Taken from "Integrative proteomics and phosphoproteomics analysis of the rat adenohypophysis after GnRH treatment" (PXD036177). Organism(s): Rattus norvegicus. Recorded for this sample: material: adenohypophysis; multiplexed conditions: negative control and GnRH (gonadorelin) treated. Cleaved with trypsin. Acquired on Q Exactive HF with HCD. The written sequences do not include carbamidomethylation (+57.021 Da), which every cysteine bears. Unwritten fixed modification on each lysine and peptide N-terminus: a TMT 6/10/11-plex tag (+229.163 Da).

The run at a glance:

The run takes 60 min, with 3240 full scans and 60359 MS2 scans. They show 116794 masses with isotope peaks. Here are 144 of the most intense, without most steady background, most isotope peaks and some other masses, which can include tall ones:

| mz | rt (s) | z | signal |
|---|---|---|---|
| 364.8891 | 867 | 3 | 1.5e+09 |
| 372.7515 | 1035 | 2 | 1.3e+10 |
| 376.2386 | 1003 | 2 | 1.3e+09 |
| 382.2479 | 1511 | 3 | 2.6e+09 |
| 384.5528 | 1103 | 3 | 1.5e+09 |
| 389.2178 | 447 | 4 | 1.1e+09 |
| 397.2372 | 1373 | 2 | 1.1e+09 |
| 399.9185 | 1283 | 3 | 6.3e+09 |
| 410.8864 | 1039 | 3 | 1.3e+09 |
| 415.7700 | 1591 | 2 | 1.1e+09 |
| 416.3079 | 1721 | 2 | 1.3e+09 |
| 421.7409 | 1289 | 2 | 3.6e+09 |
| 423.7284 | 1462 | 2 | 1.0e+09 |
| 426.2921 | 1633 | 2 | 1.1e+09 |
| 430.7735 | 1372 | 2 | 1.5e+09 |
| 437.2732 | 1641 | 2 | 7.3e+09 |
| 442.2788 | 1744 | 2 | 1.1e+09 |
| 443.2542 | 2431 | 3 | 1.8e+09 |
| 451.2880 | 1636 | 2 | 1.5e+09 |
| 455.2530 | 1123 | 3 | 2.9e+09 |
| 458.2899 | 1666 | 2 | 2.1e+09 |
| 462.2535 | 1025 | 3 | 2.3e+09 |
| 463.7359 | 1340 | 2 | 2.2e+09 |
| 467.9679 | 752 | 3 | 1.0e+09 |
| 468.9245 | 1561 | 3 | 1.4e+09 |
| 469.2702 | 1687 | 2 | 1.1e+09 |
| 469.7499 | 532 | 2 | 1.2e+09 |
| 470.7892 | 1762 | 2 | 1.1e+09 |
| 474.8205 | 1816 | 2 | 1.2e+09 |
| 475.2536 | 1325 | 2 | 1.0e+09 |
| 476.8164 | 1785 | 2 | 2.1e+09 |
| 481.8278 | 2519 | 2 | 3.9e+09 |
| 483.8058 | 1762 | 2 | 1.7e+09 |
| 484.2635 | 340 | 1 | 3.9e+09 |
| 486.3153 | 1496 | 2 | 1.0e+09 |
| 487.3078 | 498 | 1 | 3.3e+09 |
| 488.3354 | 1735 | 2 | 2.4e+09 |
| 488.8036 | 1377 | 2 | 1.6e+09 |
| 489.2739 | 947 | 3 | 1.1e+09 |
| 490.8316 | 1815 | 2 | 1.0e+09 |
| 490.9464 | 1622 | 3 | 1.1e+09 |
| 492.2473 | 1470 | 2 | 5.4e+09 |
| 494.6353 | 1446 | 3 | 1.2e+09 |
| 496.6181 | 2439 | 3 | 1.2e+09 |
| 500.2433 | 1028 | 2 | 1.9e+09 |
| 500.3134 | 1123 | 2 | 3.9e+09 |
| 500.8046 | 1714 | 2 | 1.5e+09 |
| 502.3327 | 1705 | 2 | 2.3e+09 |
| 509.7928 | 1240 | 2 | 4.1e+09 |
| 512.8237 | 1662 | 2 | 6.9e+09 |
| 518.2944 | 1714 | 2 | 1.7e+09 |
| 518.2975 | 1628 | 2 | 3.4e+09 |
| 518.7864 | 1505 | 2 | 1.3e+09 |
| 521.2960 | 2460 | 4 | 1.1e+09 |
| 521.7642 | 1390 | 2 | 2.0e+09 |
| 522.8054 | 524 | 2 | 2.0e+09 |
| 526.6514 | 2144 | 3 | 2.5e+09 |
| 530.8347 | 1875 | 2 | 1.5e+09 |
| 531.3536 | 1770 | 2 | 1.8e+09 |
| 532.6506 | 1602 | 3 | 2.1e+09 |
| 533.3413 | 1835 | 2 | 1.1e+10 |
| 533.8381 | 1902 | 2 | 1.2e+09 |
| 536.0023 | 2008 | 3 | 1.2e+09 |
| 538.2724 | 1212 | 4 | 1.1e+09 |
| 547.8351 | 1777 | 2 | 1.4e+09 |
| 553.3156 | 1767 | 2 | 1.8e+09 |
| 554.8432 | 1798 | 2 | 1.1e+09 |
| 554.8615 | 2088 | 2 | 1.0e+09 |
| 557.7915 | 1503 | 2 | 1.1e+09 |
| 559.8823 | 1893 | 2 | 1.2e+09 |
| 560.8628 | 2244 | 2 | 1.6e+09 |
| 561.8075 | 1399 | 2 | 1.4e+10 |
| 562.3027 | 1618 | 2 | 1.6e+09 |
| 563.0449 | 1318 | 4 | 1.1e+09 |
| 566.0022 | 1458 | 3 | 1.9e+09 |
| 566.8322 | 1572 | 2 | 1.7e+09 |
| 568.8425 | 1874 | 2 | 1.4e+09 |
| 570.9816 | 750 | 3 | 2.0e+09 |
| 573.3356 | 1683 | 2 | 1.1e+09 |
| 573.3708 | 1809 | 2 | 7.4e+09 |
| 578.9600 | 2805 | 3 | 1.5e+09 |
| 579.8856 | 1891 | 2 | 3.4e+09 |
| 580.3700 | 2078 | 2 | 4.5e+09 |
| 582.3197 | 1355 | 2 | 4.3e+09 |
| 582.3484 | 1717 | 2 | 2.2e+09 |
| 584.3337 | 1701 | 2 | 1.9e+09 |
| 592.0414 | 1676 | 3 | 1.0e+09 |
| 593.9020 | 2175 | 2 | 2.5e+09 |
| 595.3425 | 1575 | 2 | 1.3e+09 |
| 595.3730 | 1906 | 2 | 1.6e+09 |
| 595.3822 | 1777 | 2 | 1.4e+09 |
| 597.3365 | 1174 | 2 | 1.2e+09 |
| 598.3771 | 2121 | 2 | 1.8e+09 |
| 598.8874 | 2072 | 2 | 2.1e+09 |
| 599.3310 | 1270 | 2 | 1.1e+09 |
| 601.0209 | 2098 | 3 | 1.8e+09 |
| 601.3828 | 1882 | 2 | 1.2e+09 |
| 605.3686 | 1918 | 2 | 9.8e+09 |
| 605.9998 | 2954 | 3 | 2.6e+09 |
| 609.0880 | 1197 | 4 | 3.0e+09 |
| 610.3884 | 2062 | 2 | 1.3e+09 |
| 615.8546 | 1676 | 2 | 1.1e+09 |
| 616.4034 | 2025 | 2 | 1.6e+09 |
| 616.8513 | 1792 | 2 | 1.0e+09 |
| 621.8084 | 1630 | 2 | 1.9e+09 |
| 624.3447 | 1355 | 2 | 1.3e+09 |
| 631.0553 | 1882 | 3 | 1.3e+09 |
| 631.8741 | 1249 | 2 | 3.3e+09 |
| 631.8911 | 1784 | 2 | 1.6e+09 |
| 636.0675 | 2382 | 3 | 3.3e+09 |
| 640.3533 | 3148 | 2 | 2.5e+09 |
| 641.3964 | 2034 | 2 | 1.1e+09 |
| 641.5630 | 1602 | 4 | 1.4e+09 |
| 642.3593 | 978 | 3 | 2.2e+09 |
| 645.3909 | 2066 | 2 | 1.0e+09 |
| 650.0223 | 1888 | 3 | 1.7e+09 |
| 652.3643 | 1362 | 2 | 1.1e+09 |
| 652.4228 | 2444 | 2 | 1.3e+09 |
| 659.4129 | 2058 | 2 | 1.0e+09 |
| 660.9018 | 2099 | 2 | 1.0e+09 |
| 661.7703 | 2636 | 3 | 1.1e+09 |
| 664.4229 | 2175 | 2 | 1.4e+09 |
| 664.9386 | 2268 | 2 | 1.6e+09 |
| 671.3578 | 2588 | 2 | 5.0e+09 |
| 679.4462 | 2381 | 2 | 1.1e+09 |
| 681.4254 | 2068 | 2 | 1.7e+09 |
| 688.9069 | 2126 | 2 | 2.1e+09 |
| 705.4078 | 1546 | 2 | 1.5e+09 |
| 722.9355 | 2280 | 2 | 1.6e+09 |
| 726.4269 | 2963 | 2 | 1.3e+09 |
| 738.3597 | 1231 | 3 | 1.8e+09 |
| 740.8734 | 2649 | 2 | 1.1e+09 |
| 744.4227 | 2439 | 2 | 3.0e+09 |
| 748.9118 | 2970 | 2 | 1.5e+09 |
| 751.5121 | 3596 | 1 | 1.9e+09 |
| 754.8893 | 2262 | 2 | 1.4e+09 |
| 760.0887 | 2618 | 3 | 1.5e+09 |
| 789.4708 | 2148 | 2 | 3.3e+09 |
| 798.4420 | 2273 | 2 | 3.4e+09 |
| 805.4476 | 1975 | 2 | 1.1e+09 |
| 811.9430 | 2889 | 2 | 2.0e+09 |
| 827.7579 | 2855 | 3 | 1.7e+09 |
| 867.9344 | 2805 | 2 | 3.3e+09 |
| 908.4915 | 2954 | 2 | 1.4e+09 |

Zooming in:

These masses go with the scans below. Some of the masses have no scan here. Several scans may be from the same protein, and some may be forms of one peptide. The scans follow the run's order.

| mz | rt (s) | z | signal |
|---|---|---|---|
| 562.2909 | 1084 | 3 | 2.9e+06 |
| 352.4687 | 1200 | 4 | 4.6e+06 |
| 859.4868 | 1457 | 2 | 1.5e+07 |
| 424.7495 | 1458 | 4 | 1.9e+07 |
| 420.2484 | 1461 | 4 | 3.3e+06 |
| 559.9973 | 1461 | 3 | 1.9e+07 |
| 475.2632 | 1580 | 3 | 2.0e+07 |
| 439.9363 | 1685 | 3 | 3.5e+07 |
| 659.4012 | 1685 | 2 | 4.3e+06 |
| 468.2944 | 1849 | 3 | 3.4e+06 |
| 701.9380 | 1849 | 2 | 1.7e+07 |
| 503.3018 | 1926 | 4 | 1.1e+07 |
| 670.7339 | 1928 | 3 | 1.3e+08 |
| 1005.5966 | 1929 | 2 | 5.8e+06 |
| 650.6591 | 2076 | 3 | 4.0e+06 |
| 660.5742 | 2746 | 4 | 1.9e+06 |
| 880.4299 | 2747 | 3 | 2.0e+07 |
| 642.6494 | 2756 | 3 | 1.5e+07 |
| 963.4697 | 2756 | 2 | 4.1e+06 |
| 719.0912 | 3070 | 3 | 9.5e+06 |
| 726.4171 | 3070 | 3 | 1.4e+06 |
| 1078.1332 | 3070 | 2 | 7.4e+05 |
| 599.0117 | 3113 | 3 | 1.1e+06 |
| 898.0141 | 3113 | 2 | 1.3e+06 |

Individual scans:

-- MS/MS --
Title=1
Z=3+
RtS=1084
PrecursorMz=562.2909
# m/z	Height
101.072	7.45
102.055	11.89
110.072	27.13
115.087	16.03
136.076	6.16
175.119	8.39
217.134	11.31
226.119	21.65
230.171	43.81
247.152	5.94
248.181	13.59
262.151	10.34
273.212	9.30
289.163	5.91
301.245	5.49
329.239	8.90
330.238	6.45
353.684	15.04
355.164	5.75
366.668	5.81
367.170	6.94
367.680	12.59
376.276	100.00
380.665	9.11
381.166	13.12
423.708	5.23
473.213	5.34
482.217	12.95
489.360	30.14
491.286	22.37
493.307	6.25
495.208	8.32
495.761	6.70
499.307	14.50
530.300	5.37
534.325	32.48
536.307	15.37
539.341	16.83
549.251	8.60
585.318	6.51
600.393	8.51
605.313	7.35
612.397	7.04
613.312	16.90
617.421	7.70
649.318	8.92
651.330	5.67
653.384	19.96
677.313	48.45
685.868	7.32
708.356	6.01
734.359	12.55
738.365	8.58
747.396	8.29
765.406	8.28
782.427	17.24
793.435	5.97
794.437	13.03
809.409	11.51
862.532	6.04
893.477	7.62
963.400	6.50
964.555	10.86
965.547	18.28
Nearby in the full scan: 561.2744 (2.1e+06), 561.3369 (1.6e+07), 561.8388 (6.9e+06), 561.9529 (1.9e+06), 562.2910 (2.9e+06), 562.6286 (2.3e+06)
Fragment ions:
175.119 y1+
329.239 b1+
605.313 b3+
734.359 b4+
301.245 a1+
101.072 imm(Q)
102.055 imm(E)
110.072 imm(H)
230.171 tag ion
Suggested sequence: VM(+15.99)EENNIVHQAR, tentative, 40%
Source protein: Oxysterol-binding protein (Osbpl7, A0ABK0L2K0), if the peptide is right

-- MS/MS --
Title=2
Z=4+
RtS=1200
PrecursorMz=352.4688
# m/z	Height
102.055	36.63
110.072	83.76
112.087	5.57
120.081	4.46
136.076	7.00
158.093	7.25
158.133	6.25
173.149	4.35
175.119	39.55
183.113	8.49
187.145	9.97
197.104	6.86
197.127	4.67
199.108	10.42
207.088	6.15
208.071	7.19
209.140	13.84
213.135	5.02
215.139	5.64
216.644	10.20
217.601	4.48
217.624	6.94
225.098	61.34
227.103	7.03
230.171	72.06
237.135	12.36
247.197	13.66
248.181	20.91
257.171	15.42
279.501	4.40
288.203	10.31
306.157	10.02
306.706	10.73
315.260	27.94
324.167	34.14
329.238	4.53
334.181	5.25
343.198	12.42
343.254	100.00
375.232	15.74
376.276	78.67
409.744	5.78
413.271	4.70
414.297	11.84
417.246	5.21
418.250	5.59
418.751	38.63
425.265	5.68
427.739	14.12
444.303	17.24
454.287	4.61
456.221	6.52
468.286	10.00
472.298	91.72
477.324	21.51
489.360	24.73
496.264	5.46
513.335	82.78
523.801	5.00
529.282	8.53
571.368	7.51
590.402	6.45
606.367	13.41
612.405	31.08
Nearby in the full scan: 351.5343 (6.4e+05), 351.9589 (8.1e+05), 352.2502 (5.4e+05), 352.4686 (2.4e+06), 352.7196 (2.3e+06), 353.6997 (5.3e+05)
Fragment ions:
376.276 y1+
513.335 y2+
257.171 y2++
612.405 y3+
306.706 y3++
375.232 y4++
418.751 y5++
279.501 y5+++
468.286 y6++
343.254 b1+
472.298 b2+
571.368 b3+
409.744 y5-H2O++
523.801 y7-H2O++
454.287 b2-H2O+
315.260 a1+
444.303 a2+
197.104 int(SH-CO)
207.088 int(SH-H2O)
209.140 int(HV-CO)
225.098 int(SH)
237.135 int(HV)
306.157 int(VSH-H2O)
324.167 int(VSH)
102.055 imm(E)
110.072 imm(H)
230.171 tag ion
Suggested sequence: LEVSHVHK, firm, 99%
Source protein: Protein rogdi homolog (Rogdi, Q4V7D2)

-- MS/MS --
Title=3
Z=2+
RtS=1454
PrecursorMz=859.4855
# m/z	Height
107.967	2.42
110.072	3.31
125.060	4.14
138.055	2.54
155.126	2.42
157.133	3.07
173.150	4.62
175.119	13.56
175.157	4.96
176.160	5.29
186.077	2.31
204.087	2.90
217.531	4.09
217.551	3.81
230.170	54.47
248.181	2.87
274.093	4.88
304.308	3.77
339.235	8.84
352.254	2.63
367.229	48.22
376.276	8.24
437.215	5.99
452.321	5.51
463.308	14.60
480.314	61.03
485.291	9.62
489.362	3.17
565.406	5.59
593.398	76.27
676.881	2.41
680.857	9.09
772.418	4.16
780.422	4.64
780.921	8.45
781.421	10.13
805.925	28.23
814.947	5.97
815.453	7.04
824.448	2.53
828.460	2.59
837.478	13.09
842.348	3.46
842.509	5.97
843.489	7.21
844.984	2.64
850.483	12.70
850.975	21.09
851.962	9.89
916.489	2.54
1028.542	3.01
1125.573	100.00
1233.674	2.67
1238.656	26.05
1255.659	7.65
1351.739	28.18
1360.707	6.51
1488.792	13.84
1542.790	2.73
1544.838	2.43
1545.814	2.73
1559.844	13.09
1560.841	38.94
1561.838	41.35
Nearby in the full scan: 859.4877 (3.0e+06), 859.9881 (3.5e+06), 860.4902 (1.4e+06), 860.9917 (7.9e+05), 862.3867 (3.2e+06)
Fragment ions:
376.276 y1+
463.308 y2+
1125.573 y9+
1238.656 y10+
1351.739 y11+
367.229 b1+
480.314 b2+
593.398 b3+
1255.659 b10+
339.235 a1+
452.321 a2+
565.406 a3+
850.483 prec-H2O++
850.975 prec-NH3++
110.072 imm(H)
230.170 tag ion
Suggested sequence: HLIPAANTGESK with a sodium ion in place of a proton (+21.982 Da); the site is not settled, tentative, 40%
Source protein: 14-3-3 protein epsilon (Ywhae, P62260), if the peptide is right

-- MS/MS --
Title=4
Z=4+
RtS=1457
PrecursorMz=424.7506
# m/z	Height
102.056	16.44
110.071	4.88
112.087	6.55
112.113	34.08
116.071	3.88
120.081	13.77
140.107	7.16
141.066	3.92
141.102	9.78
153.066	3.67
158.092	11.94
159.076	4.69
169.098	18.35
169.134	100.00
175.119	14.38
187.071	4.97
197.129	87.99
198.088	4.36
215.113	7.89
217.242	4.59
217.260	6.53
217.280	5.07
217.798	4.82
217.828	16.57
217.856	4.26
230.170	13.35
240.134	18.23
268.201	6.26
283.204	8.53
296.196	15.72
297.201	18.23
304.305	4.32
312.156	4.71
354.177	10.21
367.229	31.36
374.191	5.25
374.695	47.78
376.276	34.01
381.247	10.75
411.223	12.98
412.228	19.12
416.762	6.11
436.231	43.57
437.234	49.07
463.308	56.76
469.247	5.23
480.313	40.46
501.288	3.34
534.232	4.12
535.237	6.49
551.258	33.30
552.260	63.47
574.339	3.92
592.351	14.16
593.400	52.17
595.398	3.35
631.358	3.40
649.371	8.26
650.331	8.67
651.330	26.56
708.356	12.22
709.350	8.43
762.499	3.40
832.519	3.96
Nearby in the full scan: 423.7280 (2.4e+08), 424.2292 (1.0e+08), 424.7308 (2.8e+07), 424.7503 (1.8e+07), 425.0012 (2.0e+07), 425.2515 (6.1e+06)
Fragment ions:
376.276 y1+
463.308 y2+
592.351 y3+
649.371 y4+
367.229 b1+
480.313 b2+
593.400 b3+
297.201 b3++
381.247 b5++
832.519 b6+
416.762 b6++
574.339 y3-H2O+
631.358 y4-H2O+
240.134 int(PAA)
354.177 int(PAAN)
102.056 imm(E)
110.071 imm(H)
230.170 tag ion
Suggested sequence: HLIPAANTGESK, firm, 99%
Source protein: 14-3-3 protein epsilon (Ywhae, P62260)

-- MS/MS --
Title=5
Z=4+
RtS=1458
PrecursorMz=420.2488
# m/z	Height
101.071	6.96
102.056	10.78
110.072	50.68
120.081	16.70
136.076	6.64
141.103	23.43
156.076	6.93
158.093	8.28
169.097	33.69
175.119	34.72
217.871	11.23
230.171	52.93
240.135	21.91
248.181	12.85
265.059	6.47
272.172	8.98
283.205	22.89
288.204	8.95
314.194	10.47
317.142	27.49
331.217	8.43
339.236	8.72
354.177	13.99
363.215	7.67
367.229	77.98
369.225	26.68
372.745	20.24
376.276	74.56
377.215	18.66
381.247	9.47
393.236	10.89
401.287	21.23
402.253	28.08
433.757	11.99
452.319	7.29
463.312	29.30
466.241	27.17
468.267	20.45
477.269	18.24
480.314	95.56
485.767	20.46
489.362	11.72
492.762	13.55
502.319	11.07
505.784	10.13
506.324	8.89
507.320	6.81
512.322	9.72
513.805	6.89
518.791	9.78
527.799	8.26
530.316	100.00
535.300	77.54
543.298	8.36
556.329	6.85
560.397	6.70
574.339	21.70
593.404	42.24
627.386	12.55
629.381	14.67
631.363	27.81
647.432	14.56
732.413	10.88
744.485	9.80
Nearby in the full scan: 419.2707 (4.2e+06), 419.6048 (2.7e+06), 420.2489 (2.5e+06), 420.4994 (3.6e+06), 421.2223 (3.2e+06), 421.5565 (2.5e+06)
Against scan 4, the neutral mass is about 18.01 Da lighter. Shared peaks include scan 4's b1+, b2+, b3+, b5++, y1+ and y2+. Shifted by that mass: scan 4's y3+ to 574.339, y4+ to 631.363.
Fragment ions:
376.276 y1+
463.312 y2+
574.339 y3+
631.363 y4+
732.413 y5+
543.298 y9++
367.229 b1+
480.314 b2+
593.404 b3+
381.247 b5++
556.329 y3-H2O+
485.767 y8-H2O++
339.236 a1+
452.319 a2+
240.135 int(PAA)
354.177 int(PAAN)
110.072 imm(H)
230.171 tag ion
Suggested sequence: HLIPAANTGE(-18.01)SK, good, 85%
Source protein: 14-3-3 protein epsilon (Ywhae, P62260)

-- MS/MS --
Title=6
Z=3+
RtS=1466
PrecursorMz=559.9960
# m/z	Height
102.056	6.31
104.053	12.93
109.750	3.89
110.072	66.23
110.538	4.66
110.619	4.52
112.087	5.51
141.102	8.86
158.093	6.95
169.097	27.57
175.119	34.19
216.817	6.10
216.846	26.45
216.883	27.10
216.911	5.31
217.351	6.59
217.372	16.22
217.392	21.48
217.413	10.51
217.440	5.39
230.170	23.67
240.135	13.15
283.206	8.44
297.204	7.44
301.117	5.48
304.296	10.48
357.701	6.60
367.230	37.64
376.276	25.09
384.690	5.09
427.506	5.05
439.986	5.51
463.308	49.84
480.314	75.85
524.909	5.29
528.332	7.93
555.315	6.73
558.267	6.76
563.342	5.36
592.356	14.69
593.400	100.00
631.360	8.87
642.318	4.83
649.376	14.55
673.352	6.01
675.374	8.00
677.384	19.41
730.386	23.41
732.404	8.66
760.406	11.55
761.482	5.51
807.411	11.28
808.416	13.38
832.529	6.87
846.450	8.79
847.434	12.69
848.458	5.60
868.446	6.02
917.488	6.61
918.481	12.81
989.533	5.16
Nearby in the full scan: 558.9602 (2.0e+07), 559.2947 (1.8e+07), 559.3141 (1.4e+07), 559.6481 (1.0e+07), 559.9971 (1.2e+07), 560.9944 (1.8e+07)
The same neutral mass as scan 5, in a different charge state and at about the same time. A modification may sit on another residue here, which would move the fragments between the two sites. The peaks in common include that scan's b1+, b2+, b3+, y1+, y2+ and y5+.
Fragment ions:
376.276 y1+
463.308 y2+
592.356 y3+
649.376 y4+
732.404 y5+
846.450 y6+
917.488 y7+
367.230 b1+
480.314 b2+
593.400 b3+
297.204 b3++
761.482 b5+
832.529 b6+
631.360 y4-H2O+
357.701 y5-H2O++
141.102 int(PA-CO)
169.097 int(PA)
240.135 int(PAA)
102.056 imm(E)
110.072 imm(H)
230.170 tag ion
Suggested sequence: HLIPAANT(-18.01)GESK, good, 85%
Source protein: 14-3-3 protein epsilon (Ywhae, P62260)

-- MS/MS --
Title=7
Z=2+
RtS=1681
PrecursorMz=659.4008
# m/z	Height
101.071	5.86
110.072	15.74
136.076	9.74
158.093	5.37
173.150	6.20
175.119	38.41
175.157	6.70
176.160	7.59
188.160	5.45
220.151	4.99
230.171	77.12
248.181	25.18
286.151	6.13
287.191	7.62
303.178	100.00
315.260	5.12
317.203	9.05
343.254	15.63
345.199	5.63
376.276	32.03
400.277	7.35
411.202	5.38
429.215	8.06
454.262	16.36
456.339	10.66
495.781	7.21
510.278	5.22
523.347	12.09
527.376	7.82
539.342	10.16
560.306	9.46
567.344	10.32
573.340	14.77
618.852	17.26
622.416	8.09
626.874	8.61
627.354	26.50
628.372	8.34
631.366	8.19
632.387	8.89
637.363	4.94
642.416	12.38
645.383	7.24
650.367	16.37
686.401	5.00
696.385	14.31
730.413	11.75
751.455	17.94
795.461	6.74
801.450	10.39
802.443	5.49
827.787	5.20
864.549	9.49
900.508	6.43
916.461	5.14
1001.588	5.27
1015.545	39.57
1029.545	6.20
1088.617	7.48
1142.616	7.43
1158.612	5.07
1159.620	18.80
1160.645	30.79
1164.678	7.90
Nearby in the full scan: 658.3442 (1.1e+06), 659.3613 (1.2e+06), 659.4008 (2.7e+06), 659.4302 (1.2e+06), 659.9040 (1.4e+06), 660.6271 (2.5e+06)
Fragment ions:
376.276 y1+
523.347 y2+
622.416 y3+
751.455 y4+
864.549 y5+
1001.588 y6+
317.203 b1+
454.262 b2+
567.344 b3+
696.385 b4+
795.461 b5+
539.342 a3+
110.072 imm(H)
230.171 tag ion
Suggested sequence: SHIEVFK, firm, 99%
Source protein: Alpha-N-acetylgalactosaminidase (Naga, Q66H12)

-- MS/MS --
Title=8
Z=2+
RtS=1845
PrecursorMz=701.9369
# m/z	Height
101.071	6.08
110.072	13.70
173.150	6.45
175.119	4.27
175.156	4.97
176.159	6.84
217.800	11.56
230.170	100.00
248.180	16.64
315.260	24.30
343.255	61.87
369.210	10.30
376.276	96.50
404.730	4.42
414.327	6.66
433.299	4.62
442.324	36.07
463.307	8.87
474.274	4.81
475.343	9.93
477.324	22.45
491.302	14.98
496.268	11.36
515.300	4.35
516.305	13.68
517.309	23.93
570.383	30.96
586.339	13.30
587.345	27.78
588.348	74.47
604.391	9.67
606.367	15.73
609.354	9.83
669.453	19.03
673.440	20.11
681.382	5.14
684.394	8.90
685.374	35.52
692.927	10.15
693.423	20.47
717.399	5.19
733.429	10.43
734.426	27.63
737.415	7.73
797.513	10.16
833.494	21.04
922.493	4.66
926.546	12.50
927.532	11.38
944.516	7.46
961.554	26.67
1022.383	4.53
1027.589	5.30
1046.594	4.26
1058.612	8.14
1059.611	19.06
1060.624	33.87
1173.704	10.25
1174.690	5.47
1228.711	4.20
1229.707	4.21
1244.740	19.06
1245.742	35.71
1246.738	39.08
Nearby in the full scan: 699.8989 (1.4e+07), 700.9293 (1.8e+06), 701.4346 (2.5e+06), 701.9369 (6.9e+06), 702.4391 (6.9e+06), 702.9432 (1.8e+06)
Fragment ions:
376.276 y1+
477.324 y2+
606.367 y3+
734.426 y4+
833.494 y5+
961.554 y6+
1060.624 y7+
343.255 b1+
442.324 b2+
570.383 b3+
669.453 b4+
797.513 b5+
926.546 b6+
717.399 y4-NH3+
315.260 a1+
414.327 a2+
692.927 prec-H2O++
693.423 prec-NH3++
101.071 imm(Q)
230.170 tag ion
Suggested sequence: LVQVQETK, firm, 99%
Source protein: T-kininogen 2 (P08932)

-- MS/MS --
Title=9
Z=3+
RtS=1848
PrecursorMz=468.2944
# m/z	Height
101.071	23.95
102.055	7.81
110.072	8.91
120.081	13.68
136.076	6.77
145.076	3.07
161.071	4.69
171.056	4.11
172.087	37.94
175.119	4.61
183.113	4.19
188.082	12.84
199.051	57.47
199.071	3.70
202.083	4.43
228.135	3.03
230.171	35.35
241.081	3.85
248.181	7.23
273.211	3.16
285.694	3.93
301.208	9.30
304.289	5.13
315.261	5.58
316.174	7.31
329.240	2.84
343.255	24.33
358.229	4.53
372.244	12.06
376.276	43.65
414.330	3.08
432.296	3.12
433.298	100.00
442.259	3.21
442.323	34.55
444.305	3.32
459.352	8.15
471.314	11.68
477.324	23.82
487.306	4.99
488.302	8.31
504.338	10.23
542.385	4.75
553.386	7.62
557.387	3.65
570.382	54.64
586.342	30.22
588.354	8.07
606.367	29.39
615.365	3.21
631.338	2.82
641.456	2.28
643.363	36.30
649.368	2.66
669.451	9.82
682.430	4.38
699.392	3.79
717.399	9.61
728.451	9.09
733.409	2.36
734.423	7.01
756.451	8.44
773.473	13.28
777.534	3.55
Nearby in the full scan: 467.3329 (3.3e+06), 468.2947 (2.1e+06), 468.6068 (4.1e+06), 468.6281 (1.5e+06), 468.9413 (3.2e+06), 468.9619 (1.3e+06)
The same neutral mass as scan 8, at another charge and at about the same time. The peaks in common include that scan's b1+, b2+, b3+, b4+, y1+, y2+, y3+ and y4+.
Fragment ions:
376.276 y1+
477.324 y2+
606.367 y3+
734.423 y4+
343.255 b1+
442.323 b2+
570.382 b3+
669.451 b4+
588.354 y3-H2O+
717.399 y4-NH3+
315.261 a1+
414.330 a2+
542.385 a3+
641.456 a4+
101.071 imm(Q)
102.055 imm(E)
230.171 tag ion
Suggested sequence: LVQVQETK, firm, 99%
Source protein: T-kininogen 2 (P08932)

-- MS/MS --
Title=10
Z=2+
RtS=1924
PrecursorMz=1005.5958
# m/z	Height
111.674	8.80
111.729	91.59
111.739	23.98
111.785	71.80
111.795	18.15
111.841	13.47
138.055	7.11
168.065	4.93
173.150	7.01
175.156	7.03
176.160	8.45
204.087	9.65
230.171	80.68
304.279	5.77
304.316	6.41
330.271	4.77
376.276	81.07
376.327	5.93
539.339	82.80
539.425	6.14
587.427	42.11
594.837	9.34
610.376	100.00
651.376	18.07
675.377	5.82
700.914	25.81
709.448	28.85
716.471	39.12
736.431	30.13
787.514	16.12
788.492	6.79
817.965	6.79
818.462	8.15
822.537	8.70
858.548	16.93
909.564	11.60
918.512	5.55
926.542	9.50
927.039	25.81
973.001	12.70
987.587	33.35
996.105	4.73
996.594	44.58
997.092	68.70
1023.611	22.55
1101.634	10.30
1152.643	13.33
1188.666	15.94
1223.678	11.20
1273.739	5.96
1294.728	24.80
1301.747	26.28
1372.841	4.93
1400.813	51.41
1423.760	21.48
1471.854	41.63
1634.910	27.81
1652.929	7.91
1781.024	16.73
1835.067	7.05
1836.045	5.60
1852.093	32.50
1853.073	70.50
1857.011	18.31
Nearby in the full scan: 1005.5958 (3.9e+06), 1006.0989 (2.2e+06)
Fragment ions:
376.276 y1+
539.339 y2+
610.376 y3+
709.448 y4+
822.537 y5+
909.564 y6+
1023.611 y7+
1152.643 y8+
1223.678 y9+
1294.728 y10+
1423.760 y11+
587.427 b1+
716.471 b2+
787.514 b3+
858.548 b4+
987.587 b5+
1101.634 b6+
1188.666 b7+
594.837 b7++
1301.747 b8+
651.376 b8++
1400.813 b9+
700.914 b9++
1471.854 b10+
736.431 b10++
1634.910 b11+
817.965 b11++
996.594 prec-H2O++
997.092 prec-NH3++
230.171 tag ion
818.462 b11++ 13C
Suggested sequence: KEAAENSLVAYK, firm, 99%
Source protein: 14-3-3 protein epsilon (Ywhae, P62260)

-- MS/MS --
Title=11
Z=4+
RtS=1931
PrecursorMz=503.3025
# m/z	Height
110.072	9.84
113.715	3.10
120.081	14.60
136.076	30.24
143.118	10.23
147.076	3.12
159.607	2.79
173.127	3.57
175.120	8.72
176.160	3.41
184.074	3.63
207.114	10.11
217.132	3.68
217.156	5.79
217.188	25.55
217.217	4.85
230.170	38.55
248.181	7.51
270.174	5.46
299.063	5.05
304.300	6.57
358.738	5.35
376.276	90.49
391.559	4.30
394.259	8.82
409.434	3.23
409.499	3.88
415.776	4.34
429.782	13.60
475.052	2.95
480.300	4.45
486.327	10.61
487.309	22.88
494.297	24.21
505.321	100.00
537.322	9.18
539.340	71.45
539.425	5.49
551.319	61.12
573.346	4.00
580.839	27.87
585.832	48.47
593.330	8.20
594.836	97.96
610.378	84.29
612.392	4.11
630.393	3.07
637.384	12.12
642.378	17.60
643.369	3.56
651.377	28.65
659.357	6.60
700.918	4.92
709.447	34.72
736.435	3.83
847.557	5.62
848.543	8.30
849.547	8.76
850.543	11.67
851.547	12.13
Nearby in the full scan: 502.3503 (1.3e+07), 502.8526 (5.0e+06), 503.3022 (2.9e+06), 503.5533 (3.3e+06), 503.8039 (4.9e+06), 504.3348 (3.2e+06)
The same neutral mass as scan 10, in a different charge state and at about the same time. The peaks in common include scan 10's b7++, b8++, b9++, b10++, y1+, y2+, y3+ and y4+.
Fragment ions:
376.276 y1+
539.340 y2+
270.174 y2++
610.378 y3+
709.447 y4+
358.738 b2++
394.259 b3++
429.782 b4++
494.297 b5++
551.319 b6++
594.836 b7++
651.377 b8++
700.918 b9++
736.435 b10++
585.832 b7-H2O++
642.378 b8-H2O++
136.076 imm(Y)
230.170 tag ion
Suggested sequence: KEAAENSLVAYK, firm, 99%
Source protein: 14-3-3 protein epsilon (Ywhae, P62260)

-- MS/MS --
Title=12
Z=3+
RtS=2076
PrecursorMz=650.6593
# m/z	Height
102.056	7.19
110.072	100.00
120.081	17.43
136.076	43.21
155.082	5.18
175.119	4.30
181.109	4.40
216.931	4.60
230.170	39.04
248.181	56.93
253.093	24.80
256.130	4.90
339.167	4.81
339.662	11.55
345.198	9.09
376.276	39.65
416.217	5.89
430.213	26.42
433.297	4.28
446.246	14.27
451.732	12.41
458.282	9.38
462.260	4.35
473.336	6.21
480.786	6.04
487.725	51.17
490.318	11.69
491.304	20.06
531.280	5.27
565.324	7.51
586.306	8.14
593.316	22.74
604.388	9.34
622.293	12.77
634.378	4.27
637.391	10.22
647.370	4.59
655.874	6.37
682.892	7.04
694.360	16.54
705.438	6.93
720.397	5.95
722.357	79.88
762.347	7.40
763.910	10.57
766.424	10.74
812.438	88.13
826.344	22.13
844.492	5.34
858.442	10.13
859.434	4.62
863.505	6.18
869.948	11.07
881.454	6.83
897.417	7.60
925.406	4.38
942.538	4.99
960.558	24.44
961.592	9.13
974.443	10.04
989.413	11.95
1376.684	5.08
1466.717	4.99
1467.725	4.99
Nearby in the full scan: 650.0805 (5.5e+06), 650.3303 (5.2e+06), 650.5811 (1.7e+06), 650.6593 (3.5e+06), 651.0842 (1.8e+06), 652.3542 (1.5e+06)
Fragment ions:
376.276 y1+
491.304 y2+
604.388 y3+
705.438 y4+
863.505 y6+
960.558 y7+
480.786 y7++
462.260 b2+
622.293 b3+
826.344 b5+
989.413 b6+
762.347 b5-CH4SO+
256.130 int(PGT)
136.076 imm(Y)
230.170 tag ion
Suggested sequence: MTCM(+15.99)GYPGTTLDK selected as M+1, firm, 99%
Source protein: Alpha-N-acetylgalactosaminidase (Naga, Q66H12)

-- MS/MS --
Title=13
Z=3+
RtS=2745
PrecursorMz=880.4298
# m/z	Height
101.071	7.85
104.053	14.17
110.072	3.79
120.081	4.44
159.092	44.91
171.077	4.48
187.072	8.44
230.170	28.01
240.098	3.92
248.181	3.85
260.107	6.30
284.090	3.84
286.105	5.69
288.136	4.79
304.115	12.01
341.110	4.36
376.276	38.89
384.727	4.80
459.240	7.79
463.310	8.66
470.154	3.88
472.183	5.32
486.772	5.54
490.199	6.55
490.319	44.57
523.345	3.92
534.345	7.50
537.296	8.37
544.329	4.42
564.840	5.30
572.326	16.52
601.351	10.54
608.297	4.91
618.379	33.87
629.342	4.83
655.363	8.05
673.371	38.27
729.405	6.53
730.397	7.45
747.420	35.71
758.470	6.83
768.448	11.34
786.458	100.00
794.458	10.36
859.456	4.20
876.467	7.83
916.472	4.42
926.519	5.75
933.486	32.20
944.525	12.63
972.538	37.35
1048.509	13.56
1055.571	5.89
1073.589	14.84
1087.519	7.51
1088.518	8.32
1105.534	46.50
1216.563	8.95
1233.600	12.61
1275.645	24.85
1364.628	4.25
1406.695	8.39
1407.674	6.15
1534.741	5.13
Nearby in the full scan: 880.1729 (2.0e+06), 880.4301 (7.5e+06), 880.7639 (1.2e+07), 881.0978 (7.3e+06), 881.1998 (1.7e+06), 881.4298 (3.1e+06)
Fragment ions:
376.276 y1+
490.319 y2+
618.379 y3+
747.420 y4+
876.467 y5+
933.486 y6+
1048.509 y7+
1105.534 y8+
1233.600 y9+
1364.628 y10+
459.240 b2+
572.326 b3+
673.371 b4+
786.458 b5+
972.538 b6+
1073.589 b7+
1275.645 b9+
1406.695 b10+
1534.741 b11+
601.351 y3-NH3+
729.405 y4-H2O+
730.397 y4-NH3+
916.472 y6-NH3+
1087.519 y8-H2O+
1088.518 y8-NH3+
1216.563 y9-NH3+
608.297 y9-H2O++
655.363 b4-H2O+
768.448 b5-H2O+
1055.571 b7-H2O+
544.329 a3+
187.072 int(GE)
260.107 int(MQ)
286.105 int(TSD-H2O)
288.136 int(WT)
304.115 int(TSD)
101.071 imm(Q)
104.053 imm(M)
159.092 imm(W)
230.170 tag ion
Suggested sequence: DNLTLWTSDMQGDGEEQNK, firm, 99%
Source protein: 14-3-3 protein epsilon (Ywhae, P62260)

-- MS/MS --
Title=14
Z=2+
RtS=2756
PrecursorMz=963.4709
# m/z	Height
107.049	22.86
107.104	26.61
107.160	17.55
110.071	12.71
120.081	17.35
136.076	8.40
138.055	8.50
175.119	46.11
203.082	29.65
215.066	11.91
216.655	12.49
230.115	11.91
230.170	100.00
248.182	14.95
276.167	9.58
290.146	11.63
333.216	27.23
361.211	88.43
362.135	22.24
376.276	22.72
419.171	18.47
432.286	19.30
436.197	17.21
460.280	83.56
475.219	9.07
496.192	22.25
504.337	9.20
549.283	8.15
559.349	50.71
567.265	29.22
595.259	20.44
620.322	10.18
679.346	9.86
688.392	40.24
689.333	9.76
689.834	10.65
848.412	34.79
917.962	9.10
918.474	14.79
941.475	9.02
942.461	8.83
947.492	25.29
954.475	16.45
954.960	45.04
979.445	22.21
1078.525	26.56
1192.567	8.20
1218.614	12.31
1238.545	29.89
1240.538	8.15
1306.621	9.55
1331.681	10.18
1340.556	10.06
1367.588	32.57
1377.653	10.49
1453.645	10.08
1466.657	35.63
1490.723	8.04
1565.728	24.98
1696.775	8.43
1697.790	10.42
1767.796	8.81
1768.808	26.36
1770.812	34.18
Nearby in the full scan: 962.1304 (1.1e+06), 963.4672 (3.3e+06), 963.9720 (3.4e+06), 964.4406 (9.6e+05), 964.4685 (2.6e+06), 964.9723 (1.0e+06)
Fragment ions:
175.119 y1+
276.167 y2+
436.197 y3+
549.283 y4+
620.322 y5+
979.445 y8+
1238.545 y10+
1367.588 y11+
1466.657 y12+
1565.728 y13+
361.211 b1+
460.280 b2+
559.349 b3+
688.392 b4+
947.492 b6+
1078.525 b7+
1192.567 b8+
1306.621 b9+
1377.653 b10+
419.171 y3-NH3+
333.216 a1+
432.286 a2+
954.960 prec-NH3++
230.170 tag ion
Suggested sequence: MVVECVMNNAICTR, firm, 99%
Source protein: Fatty acid-binding protein 5 (Fabp5, P55053)

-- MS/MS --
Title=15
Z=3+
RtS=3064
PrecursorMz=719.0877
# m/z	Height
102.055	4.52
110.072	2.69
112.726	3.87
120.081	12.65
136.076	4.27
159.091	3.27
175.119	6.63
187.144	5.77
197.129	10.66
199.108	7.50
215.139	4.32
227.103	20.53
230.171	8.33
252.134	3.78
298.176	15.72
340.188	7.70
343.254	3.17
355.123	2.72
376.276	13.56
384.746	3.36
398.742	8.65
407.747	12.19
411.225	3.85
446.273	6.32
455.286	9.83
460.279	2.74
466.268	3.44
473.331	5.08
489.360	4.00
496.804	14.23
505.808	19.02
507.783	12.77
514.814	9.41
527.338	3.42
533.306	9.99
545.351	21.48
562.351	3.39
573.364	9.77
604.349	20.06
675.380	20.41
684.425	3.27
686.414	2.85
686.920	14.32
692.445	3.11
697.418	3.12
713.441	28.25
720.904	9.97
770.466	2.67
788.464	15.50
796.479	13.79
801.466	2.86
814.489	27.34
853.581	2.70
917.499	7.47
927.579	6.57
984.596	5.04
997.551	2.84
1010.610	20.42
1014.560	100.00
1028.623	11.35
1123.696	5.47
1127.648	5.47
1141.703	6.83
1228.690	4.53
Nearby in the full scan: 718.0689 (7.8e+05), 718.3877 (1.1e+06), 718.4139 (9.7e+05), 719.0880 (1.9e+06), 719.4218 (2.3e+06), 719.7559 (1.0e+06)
Fragment ions:
175.119 y1+
446.273 y4+
533.306 y5+
675.380 y7+
788.464 y8+
917.499 y9+
1014.560 y10+
507.783 y10++
1127.648 y11+
1228.690 y12+
343.254 b1+
545.351 b3+
713.441 b5+
814.489 b6+
927.579 b7+
1028.623 b8+
1141.703 b9+
527.338 b3-H2O+
796.479 b6-H2O+
1010.610 b8-H2O+
1123.696 b9-H2O+
187.144 int(TL-CO)
197.129 int(TL-H2O)
199.108 int(TP)
215.139 int(TL)
227.103 int(PE)
340.188 int(LPE)
411.225 int(PEIA)
102.055 imm(E)
230.171 tag ion
Suggested sequence: LTTPATLTLPEIAASGLTR, firm, 99%
Source protein: Protein rogdi homolog (Rogdi, Q4V7D2)

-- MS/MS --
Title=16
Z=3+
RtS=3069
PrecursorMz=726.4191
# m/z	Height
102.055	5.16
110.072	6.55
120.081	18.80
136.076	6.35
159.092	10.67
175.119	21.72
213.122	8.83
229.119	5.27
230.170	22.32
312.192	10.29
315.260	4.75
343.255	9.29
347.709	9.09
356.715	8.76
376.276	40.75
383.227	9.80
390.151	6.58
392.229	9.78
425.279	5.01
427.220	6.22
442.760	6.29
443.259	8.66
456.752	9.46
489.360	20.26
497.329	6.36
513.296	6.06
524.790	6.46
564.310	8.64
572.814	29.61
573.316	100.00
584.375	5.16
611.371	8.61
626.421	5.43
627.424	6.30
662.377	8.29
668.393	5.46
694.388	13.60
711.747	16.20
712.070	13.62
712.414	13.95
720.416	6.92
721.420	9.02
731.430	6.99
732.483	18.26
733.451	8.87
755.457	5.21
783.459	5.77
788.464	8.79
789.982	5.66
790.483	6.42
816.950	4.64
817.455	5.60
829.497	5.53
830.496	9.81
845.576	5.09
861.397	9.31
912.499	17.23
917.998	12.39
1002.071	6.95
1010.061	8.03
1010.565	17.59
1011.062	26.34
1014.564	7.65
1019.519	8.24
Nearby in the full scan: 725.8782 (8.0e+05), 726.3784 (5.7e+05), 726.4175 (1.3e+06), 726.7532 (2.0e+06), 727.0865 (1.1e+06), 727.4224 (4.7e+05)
Fragment ions: nothing assigned
Suggested sequence: no reliable match

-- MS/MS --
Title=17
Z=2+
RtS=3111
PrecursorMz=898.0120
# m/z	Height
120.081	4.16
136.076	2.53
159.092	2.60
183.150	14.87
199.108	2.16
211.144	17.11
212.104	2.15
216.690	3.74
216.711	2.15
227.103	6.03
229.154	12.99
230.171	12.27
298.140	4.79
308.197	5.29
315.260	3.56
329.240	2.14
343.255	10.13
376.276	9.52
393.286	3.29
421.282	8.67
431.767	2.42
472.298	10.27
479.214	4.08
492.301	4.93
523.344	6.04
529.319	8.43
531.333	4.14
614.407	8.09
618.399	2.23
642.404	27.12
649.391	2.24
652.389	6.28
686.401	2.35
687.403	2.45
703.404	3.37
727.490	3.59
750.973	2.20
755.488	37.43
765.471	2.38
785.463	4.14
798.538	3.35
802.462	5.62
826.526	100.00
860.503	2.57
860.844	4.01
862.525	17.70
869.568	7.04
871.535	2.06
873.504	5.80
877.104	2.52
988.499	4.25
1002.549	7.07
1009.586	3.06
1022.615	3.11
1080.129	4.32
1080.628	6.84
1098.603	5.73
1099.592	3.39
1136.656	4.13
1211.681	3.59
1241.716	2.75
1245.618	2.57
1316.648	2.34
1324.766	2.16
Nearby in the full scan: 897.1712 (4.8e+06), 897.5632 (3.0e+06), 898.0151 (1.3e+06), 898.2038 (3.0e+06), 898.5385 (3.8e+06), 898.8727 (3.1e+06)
Fragment ions:
229.154 y2+
531.333 b3+
1098.603 b8+
1211.681 b9+
1324.766 b10+
211.144 y2-H2O+
230.171 tag ion
Suggested sequence: TISPQNIDILQNPL, fair, 65%
Source protein: Alpha-N-acetylgalactosaminidase (Naga, Q66H12), if the peptide is right

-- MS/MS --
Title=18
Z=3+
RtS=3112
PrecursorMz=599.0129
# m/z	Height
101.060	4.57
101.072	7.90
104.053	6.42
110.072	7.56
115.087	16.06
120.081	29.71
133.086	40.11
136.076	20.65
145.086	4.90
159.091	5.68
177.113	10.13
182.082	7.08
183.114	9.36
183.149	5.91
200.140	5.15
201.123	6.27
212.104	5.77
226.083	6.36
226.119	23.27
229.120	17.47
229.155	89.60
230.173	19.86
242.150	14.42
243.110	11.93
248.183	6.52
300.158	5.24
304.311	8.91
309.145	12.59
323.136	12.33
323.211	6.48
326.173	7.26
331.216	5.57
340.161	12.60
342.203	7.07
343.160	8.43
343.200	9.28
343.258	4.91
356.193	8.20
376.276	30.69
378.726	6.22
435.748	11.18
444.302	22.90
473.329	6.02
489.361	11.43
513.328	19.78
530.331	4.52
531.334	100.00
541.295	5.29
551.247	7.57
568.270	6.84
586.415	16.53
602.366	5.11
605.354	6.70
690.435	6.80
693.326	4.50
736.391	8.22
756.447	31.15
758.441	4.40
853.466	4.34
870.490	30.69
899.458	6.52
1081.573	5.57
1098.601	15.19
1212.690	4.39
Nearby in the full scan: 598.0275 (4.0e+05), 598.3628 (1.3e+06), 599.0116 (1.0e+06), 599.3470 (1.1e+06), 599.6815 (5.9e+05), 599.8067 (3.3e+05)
Fragment ions:
229.155 y2+
343.200 y3+
331.216 b1+
444.302 b2+
531.334 b3+
756.447 b5+
870.490 b6+
1098.601 b8+
326.173 y3-NH3+
513.328 b3-H2O+
853.466 b6-NH3+
1081.573 b8-NH3+
340.161 int(PQN)
342.203 int(IDI)
343.160 int(NID)
356.193 int(QNI)
568.270 int(PQNID)
101.072 imm(Q)
230.173 tag ion
Suggested sequence: TISPQNIDILQNPL, firm, 99%
Source protein: Alpha-N-acetylgalactosaminidase (Naga, Q66H12)

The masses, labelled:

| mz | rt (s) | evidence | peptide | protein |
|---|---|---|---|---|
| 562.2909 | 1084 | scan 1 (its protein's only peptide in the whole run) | VM(+15.99)EENNIVHQAR (only a guess) | Osbpl7, if the peptide is right (rests on one peptide) |
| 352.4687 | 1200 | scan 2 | LEVSHVHK | Rogdi |
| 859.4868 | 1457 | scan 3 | HLIPAANTGESK, carrying a sodium ion in place of a proton (+21.982 Da) at an undetermined site (only a guess) | Ywhae, if the peptide is right |
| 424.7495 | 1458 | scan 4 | HLIPAANTGESK | Ywhae |
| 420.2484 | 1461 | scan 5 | HLIPAANTGE(-18.01)SK | Ywhae |
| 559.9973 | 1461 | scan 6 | HLIPAANT(-18.01)GESK | Ywhae |
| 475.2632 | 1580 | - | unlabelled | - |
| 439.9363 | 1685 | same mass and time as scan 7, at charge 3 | SHIEVFK | Naga |
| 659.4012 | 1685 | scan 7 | SHIEVFK | Naga |
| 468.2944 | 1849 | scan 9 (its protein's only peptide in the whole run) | LVQVQETK | T-kininogen 2 (P08932) (rests on one peptide) |
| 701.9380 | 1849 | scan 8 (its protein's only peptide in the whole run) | LVQVQETK | T-kininogen 2 (P08932) (rests on one peptide) |
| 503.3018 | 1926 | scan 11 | KEAAENSLVAYK | Ywhae |
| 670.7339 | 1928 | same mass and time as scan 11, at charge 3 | KEAAENSLVAYK | Ywhae |
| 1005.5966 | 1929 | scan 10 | KEAAENSLVAYK | Ywhae |
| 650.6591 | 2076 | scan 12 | MTCM(+15.99)GYPGTTLDK selected as M+1 | Naga |
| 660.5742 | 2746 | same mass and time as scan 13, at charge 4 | DNLTLWTSDMQGDGEEQNK | Ywhae |
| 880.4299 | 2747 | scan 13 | DNLTLWTSDMQGDGEEQNK | Ywhae |
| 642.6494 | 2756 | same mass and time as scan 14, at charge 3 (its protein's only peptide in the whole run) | MVVECVMNNAICTR | Fabp5 (rests on one peptide) |
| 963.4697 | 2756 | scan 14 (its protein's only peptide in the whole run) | MVVECVMNNAICTR | Fabp5 (rests on one peptide) |
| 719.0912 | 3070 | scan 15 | LTTPATLTLPEIAASGLTR | Rogdi |
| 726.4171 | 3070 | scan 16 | unlabelled | - |
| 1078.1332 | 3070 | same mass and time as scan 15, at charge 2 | LTTPATLTLPEIAASGLTR | Rogdi |
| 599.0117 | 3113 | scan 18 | TISPQNIDILQNPL | Naga |
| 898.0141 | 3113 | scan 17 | TISPQNIDILQNPL (uncertain) | Naga, if the peptide is right |

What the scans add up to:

- Scans 2 and 15: 2 peptides of Protein rogdi homolog (Rogdi, Q4V7D2). These scans cover residues 160-178 and 239-246 of its 287 residues.
- Scans 4, 5, 6, 10, 11 and 13: 3 peptides of 14-3-3 protein epsilon (Ywhae, P62260). These scans cover residues 107-118, 142-153 and 226-244 of its 255 residues. Scan 3 may belong here too.
- Scans 7, 12 and 18: 3 peptides of Alpha-N-acetylgalactosaminidase (Naga, Q66H12). These scans cover residues 125-137, 288-301 and 322-328 of its 415 residues. Scan 17 may belong here too.